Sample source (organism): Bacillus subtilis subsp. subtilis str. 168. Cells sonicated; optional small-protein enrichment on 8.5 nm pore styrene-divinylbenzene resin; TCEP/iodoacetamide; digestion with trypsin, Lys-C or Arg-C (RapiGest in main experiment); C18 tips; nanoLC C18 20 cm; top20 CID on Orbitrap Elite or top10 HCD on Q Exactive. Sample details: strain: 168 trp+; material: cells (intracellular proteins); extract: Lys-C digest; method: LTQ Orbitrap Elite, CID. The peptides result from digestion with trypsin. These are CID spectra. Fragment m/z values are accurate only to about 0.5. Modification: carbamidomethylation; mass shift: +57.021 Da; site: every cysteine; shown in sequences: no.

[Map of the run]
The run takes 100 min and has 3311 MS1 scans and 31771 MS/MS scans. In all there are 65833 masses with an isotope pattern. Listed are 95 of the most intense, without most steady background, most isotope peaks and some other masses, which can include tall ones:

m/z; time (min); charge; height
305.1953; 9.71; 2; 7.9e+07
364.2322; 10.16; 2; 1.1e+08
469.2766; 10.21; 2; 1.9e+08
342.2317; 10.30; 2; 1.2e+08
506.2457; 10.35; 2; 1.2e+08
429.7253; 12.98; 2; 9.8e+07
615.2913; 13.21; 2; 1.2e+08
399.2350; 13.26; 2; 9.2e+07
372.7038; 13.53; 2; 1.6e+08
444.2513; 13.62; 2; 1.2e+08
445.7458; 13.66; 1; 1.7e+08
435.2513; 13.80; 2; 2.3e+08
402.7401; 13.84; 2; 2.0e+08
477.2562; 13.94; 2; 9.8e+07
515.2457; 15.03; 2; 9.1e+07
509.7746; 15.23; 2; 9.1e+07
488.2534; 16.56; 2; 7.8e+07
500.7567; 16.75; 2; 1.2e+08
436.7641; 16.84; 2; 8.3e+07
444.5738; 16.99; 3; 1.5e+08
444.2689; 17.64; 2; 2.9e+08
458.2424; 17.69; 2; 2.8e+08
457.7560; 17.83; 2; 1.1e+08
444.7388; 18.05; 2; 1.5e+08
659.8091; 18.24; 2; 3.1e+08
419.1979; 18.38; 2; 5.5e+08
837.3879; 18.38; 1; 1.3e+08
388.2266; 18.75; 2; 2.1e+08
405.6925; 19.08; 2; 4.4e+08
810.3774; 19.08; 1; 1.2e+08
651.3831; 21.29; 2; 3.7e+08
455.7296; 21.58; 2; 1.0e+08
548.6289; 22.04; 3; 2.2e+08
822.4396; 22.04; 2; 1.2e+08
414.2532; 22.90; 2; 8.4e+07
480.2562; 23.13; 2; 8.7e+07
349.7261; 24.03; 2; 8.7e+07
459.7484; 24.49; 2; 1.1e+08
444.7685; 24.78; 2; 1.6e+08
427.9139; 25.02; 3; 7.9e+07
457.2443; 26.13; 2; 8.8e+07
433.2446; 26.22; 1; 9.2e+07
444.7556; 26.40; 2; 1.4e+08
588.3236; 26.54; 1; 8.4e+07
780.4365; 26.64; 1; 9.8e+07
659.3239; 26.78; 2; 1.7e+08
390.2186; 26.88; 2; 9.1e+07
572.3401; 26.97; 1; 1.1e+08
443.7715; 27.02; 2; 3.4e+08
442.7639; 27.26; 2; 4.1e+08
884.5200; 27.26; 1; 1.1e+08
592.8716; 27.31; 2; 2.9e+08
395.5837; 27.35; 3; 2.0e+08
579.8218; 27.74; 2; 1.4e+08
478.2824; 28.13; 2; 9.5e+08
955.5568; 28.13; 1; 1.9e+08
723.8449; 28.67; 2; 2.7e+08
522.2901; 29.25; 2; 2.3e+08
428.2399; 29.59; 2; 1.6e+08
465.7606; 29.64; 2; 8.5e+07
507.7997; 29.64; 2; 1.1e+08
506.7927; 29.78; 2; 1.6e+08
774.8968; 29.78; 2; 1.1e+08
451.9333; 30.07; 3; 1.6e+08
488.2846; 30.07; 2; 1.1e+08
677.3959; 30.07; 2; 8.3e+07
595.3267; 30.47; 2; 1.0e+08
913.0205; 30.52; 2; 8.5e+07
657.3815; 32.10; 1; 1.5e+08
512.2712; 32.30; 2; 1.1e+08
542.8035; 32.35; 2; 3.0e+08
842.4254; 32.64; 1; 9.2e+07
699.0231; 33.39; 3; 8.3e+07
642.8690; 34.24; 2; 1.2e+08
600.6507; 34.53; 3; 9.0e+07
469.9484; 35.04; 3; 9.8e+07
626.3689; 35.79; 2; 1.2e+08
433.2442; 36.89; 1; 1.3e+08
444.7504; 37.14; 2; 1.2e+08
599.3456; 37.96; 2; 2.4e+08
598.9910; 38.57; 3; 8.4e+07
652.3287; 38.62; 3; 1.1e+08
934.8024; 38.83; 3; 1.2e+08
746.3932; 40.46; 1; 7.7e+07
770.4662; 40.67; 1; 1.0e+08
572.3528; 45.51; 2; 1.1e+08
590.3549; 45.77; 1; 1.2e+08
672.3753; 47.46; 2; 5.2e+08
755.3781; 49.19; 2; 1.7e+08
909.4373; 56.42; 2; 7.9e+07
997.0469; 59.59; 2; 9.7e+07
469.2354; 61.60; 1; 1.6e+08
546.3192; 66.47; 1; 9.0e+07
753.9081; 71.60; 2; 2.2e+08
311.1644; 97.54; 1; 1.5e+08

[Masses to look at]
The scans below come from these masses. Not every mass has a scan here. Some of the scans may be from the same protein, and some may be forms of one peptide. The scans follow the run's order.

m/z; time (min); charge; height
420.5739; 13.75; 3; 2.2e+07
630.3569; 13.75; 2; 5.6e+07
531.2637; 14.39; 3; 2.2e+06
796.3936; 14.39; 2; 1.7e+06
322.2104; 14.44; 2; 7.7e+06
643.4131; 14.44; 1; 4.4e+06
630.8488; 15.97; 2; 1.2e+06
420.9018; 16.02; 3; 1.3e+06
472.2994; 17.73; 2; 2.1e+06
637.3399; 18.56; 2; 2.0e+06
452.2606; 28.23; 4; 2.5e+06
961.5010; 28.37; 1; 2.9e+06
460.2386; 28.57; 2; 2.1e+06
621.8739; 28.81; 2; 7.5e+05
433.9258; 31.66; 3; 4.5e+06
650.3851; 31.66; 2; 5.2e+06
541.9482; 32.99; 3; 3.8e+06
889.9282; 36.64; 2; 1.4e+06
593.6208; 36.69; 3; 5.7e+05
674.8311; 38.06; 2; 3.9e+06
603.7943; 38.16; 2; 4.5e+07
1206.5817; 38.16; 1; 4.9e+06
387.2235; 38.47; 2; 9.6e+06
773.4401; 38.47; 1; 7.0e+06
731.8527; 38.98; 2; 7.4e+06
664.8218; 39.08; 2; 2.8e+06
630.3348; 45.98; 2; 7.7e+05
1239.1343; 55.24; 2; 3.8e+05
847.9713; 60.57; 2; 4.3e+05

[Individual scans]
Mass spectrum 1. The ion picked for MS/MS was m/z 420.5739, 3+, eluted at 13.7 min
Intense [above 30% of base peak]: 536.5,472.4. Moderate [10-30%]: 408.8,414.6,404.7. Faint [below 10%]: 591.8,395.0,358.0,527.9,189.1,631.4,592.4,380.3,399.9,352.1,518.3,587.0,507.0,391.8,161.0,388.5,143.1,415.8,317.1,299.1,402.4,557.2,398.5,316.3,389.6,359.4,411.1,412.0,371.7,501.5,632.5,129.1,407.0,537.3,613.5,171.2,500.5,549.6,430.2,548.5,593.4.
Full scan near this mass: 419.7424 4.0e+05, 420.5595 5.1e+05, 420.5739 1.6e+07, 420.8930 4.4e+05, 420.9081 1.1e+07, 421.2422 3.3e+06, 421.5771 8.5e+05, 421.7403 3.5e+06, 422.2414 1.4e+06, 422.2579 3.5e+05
Identified fragments: y10++ = 536.5, y9++ = 472.4, p-H2O+++ = 414.6, b2 = 189.1, y6 = 631.4, y7++ = 380.3, y5 = 518.3, y11++ = 587.0, a2 = 161.0, b3 = 317.1, b3-H2O = 299.1, y6 iso1 = 632.5
Candidate sequences: {"STQIAQLGRASK": 0.99}
From: Chaperonin GroEL (groEL, P28598)

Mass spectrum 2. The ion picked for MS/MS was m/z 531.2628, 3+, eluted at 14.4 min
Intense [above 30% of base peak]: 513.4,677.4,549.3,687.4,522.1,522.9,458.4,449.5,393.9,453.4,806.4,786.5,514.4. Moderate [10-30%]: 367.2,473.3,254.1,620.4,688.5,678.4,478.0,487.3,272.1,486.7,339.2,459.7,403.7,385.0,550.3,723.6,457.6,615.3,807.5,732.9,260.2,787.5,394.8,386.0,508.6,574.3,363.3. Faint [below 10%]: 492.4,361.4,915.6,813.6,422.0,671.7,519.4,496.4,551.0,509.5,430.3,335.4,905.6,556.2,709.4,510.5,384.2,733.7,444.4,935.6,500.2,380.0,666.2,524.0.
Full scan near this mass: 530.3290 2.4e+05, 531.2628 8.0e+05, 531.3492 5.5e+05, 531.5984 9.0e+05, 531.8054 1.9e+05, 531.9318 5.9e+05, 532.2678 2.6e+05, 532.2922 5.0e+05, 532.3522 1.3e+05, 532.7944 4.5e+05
Identified fragments: b10-H2O++ = 513.4, y7 = 677.4, y5 = 549.3, b6 = 687.4, b10++ = 522.1, b8++ = 458.4, b8-H2O++ = 449.5, b7++ = 393.9, y9++ = 453.4, y8 = 806.4, b7 = 786.5, b4 = 473.3, y6 = 620.4, b6 iso1 = 688.5, y7 iso1 = 678.4, y7++ = 339.2, y8++ = 403.7, y5 iso1 = 550.3, b14++ or y14-H2O++ = 723.6, b12++ = 615.3, y8 iso1 = 807.5, b7 iso1 = 787.5, b5 = 574.3, y3 = 363.3, y4 = 492.4, b8 = 915.6, y9 = 905.6, b5-H2O = 556.2, y9-H2O++ = 444.4
Candidate sequences: {"KENTTIVEGAGETDK": 0.99}
From: Chaperonin GroEL (groEL, P28598)

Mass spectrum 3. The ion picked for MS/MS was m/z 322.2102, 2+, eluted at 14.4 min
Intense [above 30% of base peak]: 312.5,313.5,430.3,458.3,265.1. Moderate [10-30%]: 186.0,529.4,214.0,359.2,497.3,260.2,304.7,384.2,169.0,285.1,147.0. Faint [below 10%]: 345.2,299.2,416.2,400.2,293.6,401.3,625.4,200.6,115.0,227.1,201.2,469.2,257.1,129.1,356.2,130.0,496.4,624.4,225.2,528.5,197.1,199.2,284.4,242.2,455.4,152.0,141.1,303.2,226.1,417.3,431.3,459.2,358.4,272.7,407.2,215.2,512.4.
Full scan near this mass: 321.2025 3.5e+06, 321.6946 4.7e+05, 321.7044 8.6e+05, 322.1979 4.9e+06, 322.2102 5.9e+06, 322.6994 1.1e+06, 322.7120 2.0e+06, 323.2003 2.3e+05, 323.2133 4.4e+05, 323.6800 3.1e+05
Identified fragments: y4 = 430.3, y5++ = 265.1, a3 = 186.0, y5 = 529.4, b3 = 214.0, y3 = 359.2, b6 = 497.3, y2 = 260.2, b5 = 384.2, b4 = 285.1, y1 = 147.0, b2 = 115.0, y1-H2O = 129.1, a5 = 356.2, y4 iso1 = 431.3
Candidate sequences: {"GGVAVIK": 0.99}
From: Chaperonin GroEL (groEL, P28598)

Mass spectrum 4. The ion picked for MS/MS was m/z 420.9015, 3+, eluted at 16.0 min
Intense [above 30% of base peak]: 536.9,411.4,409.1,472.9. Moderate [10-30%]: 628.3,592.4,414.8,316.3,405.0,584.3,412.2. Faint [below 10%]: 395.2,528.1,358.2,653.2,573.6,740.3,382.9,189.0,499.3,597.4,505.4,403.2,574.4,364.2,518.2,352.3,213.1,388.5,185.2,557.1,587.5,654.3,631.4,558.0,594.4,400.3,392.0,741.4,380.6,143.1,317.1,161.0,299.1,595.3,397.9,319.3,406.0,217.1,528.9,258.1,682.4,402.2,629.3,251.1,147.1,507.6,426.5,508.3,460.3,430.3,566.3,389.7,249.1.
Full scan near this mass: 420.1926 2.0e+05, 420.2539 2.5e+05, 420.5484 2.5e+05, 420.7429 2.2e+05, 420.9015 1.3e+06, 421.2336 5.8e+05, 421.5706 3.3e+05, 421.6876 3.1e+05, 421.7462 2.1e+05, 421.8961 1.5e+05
Compared with scan 1, this peptide measures about 0.98 Da heavier. Shared peaks include that scan's b2, y5, y6, y9++ and y10++.
Identified fragments: y10++ = 536.9, y9++ = 472.9, y10-H2O++ = 528.1, y10+++ = 358.2, b2 = 189.0, y5 = 518.2, y6 = 631.4, y1 = 147.1, b4 = 430.3
Candidate sequences: {"STQIAQ[+0.9840]LGRASK": 0.98}
From: Chaperonin GroEL (groEL, P28598)

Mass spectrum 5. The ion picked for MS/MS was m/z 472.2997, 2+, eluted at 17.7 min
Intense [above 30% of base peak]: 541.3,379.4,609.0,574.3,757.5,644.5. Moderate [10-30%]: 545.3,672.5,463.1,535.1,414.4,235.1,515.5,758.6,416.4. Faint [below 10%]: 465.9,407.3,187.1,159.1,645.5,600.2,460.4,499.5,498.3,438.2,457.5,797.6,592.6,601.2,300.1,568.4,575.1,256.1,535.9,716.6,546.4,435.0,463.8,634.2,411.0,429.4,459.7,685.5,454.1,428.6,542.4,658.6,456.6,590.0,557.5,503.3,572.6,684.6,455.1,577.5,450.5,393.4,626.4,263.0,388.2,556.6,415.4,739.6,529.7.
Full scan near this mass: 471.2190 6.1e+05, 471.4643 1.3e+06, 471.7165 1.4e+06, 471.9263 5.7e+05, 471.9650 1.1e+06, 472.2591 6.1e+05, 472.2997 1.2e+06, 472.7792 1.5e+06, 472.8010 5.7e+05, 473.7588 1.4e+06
Identified fragments: y6++ = 379.4, y6 = 757.5, y5 = 644.5, y4 = 545.3, y6 iso1 = 758.6, y3 = 416.4, b2 = 187.1, a2 = 159.1, y5 iso1 = 645.5, b7 = 797.6, b3 = 300.1, y4 iso1 = 546.4, b6 = 684.6, y5-H2O = 626.4, y6-H2O = 739.6
Candidate sequences: {"SVIVERLK": 0.99}
From: Chaperonin GroEL (groEL, P28598)

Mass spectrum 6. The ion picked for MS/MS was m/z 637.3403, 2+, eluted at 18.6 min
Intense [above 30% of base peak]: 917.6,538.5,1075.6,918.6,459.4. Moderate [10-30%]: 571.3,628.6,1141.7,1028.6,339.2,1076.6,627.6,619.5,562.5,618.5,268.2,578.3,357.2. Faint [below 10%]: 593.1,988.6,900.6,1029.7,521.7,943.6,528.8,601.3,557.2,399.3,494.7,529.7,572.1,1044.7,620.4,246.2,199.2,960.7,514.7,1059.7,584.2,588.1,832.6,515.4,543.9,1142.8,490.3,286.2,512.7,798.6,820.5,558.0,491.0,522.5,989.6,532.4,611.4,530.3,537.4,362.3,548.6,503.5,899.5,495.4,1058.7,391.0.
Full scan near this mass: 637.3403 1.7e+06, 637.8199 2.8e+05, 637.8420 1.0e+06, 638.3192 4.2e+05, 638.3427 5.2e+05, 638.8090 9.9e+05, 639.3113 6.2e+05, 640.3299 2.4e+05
Identified fragments: y8 = 917.6, y10++ = 538.5, y10 = 1075.6, y8 iso1 = 918.6, y8++ = 459.4, p-H2O++ = 628.6, b11 = 1141.7, b10 = 1028.6, b4-H2O = 339.2, y10 iso1 = 1076.6, b3-H2O = 268.2, b4 = 357.2, y9 = 988.6, b10 iso1 = 1029.7, y2 = 246.2, b2 = 199.2, b11 iso1 = 1142.8, b3 = 286.2, b8 = 798.6, y7 = 820.5, y9 iso1 = 989.6
Candidate sequences: {"VVSAPSTRTEIN": 0.99}
From: Acetolactate synthase small subunit (ilvH, P37252)

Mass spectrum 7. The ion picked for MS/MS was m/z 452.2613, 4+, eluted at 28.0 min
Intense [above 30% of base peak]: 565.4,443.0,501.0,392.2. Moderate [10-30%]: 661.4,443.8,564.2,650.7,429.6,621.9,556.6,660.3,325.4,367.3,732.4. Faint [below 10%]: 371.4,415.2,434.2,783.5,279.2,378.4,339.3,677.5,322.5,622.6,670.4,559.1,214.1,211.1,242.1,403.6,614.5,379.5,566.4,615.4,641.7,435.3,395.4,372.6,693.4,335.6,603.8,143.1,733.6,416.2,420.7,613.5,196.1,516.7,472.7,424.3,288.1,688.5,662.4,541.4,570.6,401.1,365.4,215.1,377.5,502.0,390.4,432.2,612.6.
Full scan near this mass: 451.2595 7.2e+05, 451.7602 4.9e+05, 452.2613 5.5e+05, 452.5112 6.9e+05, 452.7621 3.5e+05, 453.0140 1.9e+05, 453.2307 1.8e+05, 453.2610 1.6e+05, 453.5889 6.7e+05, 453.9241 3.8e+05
Identified fragments: y10++ or y16+++ = 565.4, y9++ = 501.0, b6 = 564.2, y12++ = 650.7, y11++ = 621.9, y10-H2O++ = 556.6, b7-NH3 = 660.3, y11+++ = 415.2, y12+++ = 434.2, b7++ = 339.3, b7 = 677.5
Candidate sequences: {"IAHNAGLEGSVIVERLK": 0.99}
From: Chaperonin GroEL (groEL, P28598)

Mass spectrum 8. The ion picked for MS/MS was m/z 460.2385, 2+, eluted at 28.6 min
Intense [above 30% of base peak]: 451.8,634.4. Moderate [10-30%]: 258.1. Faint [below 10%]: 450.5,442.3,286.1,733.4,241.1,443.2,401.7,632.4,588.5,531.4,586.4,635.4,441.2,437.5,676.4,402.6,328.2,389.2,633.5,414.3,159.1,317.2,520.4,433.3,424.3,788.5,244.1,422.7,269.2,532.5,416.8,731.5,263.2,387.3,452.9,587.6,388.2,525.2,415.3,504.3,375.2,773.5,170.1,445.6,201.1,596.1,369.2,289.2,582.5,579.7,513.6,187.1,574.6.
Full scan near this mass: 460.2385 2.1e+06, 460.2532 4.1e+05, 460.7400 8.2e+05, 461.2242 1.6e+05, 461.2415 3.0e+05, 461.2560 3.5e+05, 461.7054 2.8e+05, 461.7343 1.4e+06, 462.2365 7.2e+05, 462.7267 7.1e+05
Identified fragments: y5 = 634.4, a2 or y2-H2O = 258.1, b2 = 286.1, y6 = 733.4, b4 = 531.4, y5 iso1 = 635.4, b4 iso1 = 532.5
Candidate sequences: {"WVNMIEK": 0.98}
From: Chaperonin GroEL (groEL, P28598)

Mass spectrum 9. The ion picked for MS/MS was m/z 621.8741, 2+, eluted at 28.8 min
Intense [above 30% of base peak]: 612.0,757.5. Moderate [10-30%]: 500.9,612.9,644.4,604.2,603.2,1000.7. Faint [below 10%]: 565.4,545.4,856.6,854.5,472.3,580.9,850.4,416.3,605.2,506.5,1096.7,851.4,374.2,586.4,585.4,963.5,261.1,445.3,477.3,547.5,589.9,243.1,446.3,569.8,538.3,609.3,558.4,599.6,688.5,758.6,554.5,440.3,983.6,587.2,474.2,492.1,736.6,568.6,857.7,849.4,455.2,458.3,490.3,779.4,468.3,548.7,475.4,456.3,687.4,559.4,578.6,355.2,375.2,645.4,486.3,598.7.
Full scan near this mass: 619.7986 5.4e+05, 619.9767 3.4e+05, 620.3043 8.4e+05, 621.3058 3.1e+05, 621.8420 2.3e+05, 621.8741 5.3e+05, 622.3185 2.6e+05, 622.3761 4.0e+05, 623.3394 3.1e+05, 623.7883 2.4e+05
Against scan 5, the neutral mass is about 299.15 Da heavier. Shared peaks include that scan's y3, y4, y5 and y6. Shifted by that mass: scan 5's b2 to 486.3 (b5 here), b7 to 1096.7 (b10 here).
Identified fragments: y6 = 757.5, y9++ = 500.9, y5 = 644.4, y9 = 1000.7, y10++ = 565.4, y4 = 545.4, y7 = 856.6, y8++ = 472.3, y3 = 416.3, b10 = 1096.7, b2 = 243.1, y6 iso1 = 758.6, y7 iso1 = 857.7, a5 = 458.3, b5-H2O = 468.3, y5 iso1 = 645.4, b5 = 486.3
Candidate sequences: {"LEGSVIVERLK": 0.99}
From: Chaperonin GroEL (groEL, P28598)

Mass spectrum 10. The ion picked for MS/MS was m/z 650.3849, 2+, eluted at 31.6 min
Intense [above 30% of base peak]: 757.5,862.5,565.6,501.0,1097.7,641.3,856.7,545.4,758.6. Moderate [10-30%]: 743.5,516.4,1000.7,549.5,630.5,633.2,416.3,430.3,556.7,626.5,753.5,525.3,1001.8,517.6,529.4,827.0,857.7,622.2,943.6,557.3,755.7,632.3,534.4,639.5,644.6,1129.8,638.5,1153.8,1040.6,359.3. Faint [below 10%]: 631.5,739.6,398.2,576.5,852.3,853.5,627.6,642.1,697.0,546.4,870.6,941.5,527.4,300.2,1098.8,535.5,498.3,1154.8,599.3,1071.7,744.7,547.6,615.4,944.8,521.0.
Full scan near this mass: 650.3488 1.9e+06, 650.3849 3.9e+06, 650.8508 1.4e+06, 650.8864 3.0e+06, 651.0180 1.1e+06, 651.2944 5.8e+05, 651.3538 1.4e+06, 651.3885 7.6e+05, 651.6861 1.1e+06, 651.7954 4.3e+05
Compared with scan 9, this peptide measures about 57.02 Da heavier. Recurring here: scan 9's y3, y4, y5, y6, y7, y9, y9++ and y10++. Shifted by that mass: scan 9's b2 to 300.2 (b3 here), b10 to 1153.8 (b11 here).
Identified fragments: y6 = 757.5, y10++ = 565.6, y9++ = 501.0, p-H2O++ = 641.3, y7 = 856.7, y4 = 545.4, y6 iso1 = 758.6, y9 = 1000.7, y3 = 416.3, b6-H2O = 525.3, y9 iso1 = 1001.8, y7 iso1 = 857.7, y11++ = 622.2, y8 = 943.6, y5 = 644.6, y10 = 1129.8, b11 = 1153.8, b10 = 1040.6, y4 iso1 = 546.4, y4-H2O = 527.4, b3 = 300.2, b11 iso1 = 1154.8, y8 iso1 = 944.8, b10++ = 521.0
Candidate sequences: {"GLEGSVIVERLK": 0.99}
From: Chaperonin GroEL (groEL, P28598)

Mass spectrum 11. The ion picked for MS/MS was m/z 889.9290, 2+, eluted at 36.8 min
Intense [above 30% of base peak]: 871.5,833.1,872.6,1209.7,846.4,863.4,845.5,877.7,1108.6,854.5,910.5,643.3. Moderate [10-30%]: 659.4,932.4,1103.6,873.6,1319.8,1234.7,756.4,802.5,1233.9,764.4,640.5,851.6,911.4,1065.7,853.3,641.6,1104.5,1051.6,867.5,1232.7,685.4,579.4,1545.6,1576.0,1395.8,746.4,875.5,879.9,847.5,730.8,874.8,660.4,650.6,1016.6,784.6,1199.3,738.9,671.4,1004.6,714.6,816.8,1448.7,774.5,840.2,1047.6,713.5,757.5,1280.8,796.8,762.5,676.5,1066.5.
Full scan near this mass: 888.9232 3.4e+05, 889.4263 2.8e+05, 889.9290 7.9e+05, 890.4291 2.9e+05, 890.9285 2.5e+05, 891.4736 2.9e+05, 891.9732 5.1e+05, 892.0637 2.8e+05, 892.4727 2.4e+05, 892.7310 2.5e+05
Identified fragments: y17++ = 833.1, y12 = 1209.7, y8-NH3 = 846.4, y8 = 863.4, y8-H2O = 845.5, y11 = 1108.6, a7 = 643.3, y7 = 764.4, y10 = 1051.6, y5 = 579.4, y14 = 1395.8, y7-H2O = 746.4, y8-NH3 iso1 = 847.5, y16++ = 784.6, b7 = 671.4
Candidate sequences: {"NPGDSVTGSTVNAN[+0.9840]GFLK": 0.90}
From: Copper-exporting P-type ATPase (copA, O32220)

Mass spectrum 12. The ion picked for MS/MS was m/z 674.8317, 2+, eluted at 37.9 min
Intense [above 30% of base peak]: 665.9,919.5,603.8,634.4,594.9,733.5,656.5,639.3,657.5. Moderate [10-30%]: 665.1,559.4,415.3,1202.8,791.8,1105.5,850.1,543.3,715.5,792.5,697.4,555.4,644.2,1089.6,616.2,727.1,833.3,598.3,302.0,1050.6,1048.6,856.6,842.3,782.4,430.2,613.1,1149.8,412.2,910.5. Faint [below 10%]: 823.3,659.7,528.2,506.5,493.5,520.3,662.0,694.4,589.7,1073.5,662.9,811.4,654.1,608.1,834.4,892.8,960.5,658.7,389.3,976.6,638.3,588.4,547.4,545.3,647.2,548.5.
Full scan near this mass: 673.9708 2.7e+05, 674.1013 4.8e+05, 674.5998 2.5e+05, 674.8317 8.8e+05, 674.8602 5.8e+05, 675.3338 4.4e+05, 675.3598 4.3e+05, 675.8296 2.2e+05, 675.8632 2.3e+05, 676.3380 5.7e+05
Compared with scan 8, the neutral mass is about 429.19 Da heavier. The peaks in common include that scan's y5 and y6. Moved by the same mass: that scan's b4 to 960.5 (b9 here).
Identified fragments: p-H2O++ = 665.9, y7 = 919.5, y10++ = 603.8, y5 = 634.4, y10-H2O++ = 594.9, y6 = 733.5, y11++ = 639.3, y9 = 1105.5, b7 or y6-H2O = 715.5, b7-H2O = 697.4, b6 = 616.2, b6-H2O = 598.3, y8 = 1048.6, b5 = 430.2, b5-H2O = 412.2, y4 = 520.3, b10 = 1073.5, b8-H2O = 811.4, b9 = 960.5, y3 = 389.3, a6 = 588.4
Candidate sequences: {"AATGEWVNMIEK": 0.99}
From: Chaperonin GroEL (groEL, P28598)

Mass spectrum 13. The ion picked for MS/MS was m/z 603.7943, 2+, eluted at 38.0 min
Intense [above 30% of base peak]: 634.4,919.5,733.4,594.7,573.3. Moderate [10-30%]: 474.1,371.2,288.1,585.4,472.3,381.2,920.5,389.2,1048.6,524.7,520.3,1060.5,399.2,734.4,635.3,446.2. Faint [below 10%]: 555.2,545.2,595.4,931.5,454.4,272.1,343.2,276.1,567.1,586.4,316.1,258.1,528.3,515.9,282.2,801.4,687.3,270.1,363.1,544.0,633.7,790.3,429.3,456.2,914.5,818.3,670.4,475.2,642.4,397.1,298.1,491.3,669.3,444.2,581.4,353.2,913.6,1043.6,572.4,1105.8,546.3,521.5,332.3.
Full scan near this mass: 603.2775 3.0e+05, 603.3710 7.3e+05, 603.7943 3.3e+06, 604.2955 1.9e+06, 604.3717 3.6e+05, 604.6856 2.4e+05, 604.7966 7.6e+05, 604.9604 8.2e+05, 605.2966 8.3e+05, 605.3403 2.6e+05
Against scan 12, the neutral mass is about 142.07 Da lighter. Shared peaks include that scan's y3, y4, y5, y6, y7 and y8. Shifted by that mass: scan 12's b5 to 288.1 (b3 here), b6 to 474.1 (b4 here), b9 to 818.3 (b7 here), b10 to 931.5 (b8 here).
Identified fragments: y5 = 634.4, y7 = 919.5, y6 = 733.4, p-H2O++ = 594.7, b5 = 573.3, b4 = 474.1, y3-H2O = 371.2, b3 = 288.1, y7 iso1 = 920.5, y3 = 389.2, y8 = 1048.6, y8++ = 524.7, y4 = 520.3, b9 = 1060.5, y6 iso1 = 734.4, y5 iso1 = 635.3, a4 = 446.2, b5-H2O = 555.2, b8 = 931.5, y2 = 276.1, y2-H2O = 258.1, b6 = 687.3, b3-H2O = 270.1, b4-H2O = 456.2, b8-NH3 = 914.5, b7 = 818.3, b4 iso1 = 475.2, b6-H2O = 669.3
Candidate sequences: {"TGEWVNMIEK": 0.99}
From: Chaperonin GroEL (groEL, P28598)

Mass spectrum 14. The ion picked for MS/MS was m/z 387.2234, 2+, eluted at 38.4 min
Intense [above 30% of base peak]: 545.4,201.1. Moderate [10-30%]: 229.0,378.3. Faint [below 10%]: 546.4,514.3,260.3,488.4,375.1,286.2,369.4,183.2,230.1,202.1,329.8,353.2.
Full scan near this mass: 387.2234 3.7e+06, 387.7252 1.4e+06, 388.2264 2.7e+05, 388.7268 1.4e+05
Identified fragments: y5 = 545.4, a2 = 201.1, b2 = 229.0, p-H2O++ = 378.3, y5 iso1 = 546.4, b5 = 514.3, y2 = 260.3, y4 = 488.4, y3 = 375.1, b3 = 286.2
Candidate sequences: {"DLGLDLK": 0.99}
From: Chaperonin GroEL (groEL, P28598)

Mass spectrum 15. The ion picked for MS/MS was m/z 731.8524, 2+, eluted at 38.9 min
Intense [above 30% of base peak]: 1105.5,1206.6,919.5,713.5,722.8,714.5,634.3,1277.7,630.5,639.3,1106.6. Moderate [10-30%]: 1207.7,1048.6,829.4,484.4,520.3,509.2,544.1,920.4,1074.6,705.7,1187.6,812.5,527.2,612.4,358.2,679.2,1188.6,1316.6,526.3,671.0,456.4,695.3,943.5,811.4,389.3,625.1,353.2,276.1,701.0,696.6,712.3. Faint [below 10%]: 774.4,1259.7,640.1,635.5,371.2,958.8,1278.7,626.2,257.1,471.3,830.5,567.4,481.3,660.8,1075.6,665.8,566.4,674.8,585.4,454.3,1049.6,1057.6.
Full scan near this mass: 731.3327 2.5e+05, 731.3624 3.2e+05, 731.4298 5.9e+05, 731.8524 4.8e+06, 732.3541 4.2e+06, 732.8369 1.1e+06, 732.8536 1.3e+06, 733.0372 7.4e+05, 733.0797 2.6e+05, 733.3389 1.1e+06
Compared with scan 12, this peptide measures about 114.04 Da heavier. Shared peaks include that scan's y3, y4, y5, y7, y8, y9 and y11++. Shifted by that mass: scan 12's b10 to 1187.6 (b11 here).
Identified fragments: y9 = 1105.5, y10 = 1206.6, y7 = 919.5, p-H2O++ = 722.8, y5 = 634.3, y11 = 1277.7, y11-H2O++ = 630.5, y11++ = 639.3, y9 iso1 = 1106.6, y10 iso1 = 1207.7, y8 = 1048.6, b8 = 829.4, y4 = 520.3, y7 iso1 = 920.4, b11 = 1187.6, b8-NH3 = 812.5, b6-NH3 = 527.2, b4 = 358.2, b12 = 1316.6, b6-H2O = 526.3, b9 = 943.5, b8-H2O = 811.4, y3 = 389.3, y2 = 276.1, b7-H2O = 712.3, y5 iso1 = 635.5, y3-H2O = 371.2, y11 iso1 = 1278.7, b3 = 257.1, b8 iso1 = 830.5, y12-H2O++ = 665.8, y12++ = 674.8, y8 iso1 = 1049.6, b10-NH3 = 1057.6
Candidate sequences: {"NAATGEWVNMIEK": 0.99}
From: Chaperonin GroEL (groEL, P28598)

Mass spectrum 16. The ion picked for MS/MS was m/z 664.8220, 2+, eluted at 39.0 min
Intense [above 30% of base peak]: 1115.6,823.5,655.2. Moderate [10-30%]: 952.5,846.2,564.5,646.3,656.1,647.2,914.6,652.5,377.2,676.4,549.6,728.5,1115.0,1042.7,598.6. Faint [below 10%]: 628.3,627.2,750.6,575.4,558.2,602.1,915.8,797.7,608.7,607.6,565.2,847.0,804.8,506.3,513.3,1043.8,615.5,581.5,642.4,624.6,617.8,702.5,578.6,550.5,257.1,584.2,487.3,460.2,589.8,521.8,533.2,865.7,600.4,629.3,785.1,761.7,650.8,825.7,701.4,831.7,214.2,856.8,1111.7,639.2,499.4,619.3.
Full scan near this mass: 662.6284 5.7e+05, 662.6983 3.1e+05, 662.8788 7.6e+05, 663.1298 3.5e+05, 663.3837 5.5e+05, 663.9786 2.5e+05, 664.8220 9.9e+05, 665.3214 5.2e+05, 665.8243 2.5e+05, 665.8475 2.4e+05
Identified fragments: y9 = 1115.6, y7 = 823.5, y8 = 952.5, b3 = 377.2, y6 = 676.4, y5 = 575.4, b4 = 506.3, y4 = 460.2, b2 = 214.2, b9 = 1111.7
Candidate sequences: {"NVYEFTDELAK": 0.99}
From: Protein hit (hit, O07513)

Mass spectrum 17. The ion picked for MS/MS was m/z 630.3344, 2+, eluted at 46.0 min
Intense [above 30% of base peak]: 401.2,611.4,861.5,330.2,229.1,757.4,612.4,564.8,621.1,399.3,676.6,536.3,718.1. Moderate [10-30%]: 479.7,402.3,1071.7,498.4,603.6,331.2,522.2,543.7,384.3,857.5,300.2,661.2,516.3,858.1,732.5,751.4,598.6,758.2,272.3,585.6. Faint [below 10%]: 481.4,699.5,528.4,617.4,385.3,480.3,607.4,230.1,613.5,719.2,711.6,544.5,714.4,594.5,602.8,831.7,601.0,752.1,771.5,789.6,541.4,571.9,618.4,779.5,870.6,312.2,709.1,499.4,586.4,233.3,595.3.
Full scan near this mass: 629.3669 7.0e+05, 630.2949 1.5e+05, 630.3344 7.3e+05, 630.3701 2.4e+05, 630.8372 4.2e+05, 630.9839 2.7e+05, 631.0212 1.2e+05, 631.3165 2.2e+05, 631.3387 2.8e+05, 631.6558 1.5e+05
Identified fragments: b7 = 861.5, b10++ = 564.8, p-H2O++ = 621.1, y4 = 399.3, b9++ = 536.3, b9 = 1071.7, b6 = 732.5, y5 = 528.4, b6-H2O = 714.4
Candidate sequences: {"AIRDEFEPIGL": 0.99}
From: Protein hit (hit, O07513)

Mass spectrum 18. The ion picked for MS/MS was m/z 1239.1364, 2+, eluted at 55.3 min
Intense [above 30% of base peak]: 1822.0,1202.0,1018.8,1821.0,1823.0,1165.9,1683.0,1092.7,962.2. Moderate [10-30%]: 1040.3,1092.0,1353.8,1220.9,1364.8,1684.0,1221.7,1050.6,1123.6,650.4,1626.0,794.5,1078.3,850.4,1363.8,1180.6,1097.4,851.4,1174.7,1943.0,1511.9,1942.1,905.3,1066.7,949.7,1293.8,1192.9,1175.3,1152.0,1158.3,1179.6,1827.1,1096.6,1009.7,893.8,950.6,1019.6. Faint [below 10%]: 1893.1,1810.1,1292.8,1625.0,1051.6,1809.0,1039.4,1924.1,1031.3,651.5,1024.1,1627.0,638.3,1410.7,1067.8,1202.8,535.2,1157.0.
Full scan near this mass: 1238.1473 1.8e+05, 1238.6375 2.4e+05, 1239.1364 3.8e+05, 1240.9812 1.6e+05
Identified fragments: y16 = 1822.0, y16 iso1 = 1823.0, y9 = 1050.6, y5 = 650.4, y14 = 1626.0, y12 = 1363.8, y8 = 949.7, y10 = 1179.6, b18 = 1827.1, b11-NH3 = 1096.6, y17 = 1893.1, y11 = 1292.8, y9 iso1 = 1051.6, b18-H2O = 1809.0, y5 iso1 = 651.5
Candidate sequences: {"IEGVANAPVN[+0.9840]FALETVTVEYNPK selected as M+1": 0.75, "IEGVAN[+0.9840]APVNFALETVTVEYNPK selected as M+1": 0.10}
From: Copper-exporting P-type ATPase (copA, O32220)

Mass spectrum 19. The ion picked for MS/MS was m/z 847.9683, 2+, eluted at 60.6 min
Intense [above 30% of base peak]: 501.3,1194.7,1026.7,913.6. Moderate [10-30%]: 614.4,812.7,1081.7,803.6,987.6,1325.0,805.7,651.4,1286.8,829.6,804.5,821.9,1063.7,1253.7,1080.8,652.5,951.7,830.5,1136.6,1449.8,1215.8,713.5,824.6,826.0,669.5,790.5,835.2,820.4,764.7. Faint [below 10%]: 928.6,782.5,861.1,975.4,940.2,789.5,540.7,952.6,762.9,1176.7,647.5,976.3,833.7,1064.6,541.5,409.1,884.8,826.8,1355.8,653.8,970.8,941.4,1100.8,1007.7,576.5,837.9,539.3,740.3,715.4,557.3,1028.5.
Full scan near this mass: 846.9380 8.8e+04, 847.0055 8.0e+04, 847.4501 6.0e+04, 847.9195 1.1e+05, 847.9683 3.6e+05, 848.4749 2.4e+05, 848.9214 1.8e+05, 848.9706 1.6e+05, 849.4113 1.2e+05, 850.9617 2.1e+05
Identified fragments: y4 = 501.3, b12 = 1194.7, y9 = 1026.7, y8 = 913.6, y5 = 614.4, b11 = 1081.7, b7-H2O = 651.4, b11-H2O = 1063.7, y11 = 1253.7, y6 = 713.5, b7 = 669.5, b8 = 782.5, b12-H2O = 1176.7, b6-NH3 = 539.3
Candidate sequences: {"EAGIANIIAEVLPEQK": 0.90}
From: Copper-exporting P-type ATPase (copA, O32220)

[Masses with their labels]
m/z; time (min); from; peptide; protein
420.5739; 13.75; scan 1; STQIAQLGRASK; groEL
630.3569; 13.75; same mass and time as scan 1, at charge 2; STQIAQLGRASK; groEL
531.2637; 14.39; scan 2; KENTTIVEGAGETDK; groEL
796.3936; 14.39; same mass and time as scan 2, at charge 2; KENTTIVEGAGETDK; groEL
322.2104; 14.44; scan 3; GGVAVIK; groEL
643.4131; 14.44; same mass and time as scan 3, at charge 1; GGVAVIK; groEL
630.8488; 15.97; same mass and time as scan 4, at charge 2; STQIAQ[+0.9840]LGRASK; groEL
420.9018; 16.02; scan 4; STQIAQ[+0.9840]LGRASK; groEL
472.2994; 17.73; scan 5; SVIVERLK; groEL
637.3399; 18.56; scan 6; VVSAPSTRTEIN; ilvH
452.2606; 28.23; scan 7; IAHNAGLEGSVIVERLK; groEL
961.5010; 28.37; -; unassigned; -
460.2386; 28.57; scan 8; WVNMIEK; groEL
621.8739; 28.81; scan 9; LEGSVIVERLK; groEL
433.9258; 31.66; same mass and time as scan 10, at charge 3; GLEGSVIVERLK; groEL
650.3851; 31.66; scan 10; GLEGSVIVERLK; groEL
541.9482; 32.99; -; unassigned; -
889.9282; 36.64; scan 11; NPGDSVTGSTVNAN[+0.9840]GFLK; copA
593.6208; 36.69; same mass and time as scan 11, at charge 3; NPGDSVTGSTVNAN[+0.9840]GFLK; copA
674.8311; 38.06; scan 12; AATGEWVNMIEK; groEL
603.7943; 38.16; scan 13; TGEWVNMIEK; groEL
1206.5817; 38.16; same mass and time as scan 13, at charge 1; TGEWVNMIEK; groEL
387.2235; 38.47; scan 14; DLGLDLK; groEL
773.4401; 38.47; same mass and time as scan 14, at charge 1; DLGLDLK; groEL
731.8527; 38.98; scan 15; NAATGEWVNMIEK; groEL
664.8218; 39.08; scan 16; NVYEFTDELAK; hit
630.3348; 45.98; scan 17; AIRDEFEPIGL; hit
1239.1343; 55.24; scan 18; IEGVANAPVN[+0.9840]FALETVTVEYNPK selected as M+1 (uncertain); copA
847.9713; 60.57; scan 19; EAGIANIIAEVLPEQK; copA

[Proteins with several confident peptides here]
- Scans 1, 2, 3, 4, 5, 7, 8, 9, 10, 12, 13, 14 and 15: 12 peptides of Chaperonin GroEL (groEL, P28598). These scans cover residues 302-320, 325-339, 372-378, 451-467 and 476-488 of its 544 residues.
- Scans 11, 18 and 19: 3 peptides of Copper-exporting P-type ATPase (copA, O32220). These scans cover residues 98-120, 359-376 and 664-679 of its 802 residues.
- Scans 16 and 17: 2 peptides of Protein hit (hit, O07513). These scans cover residues 52-62 and 74-84 of its 145 residues.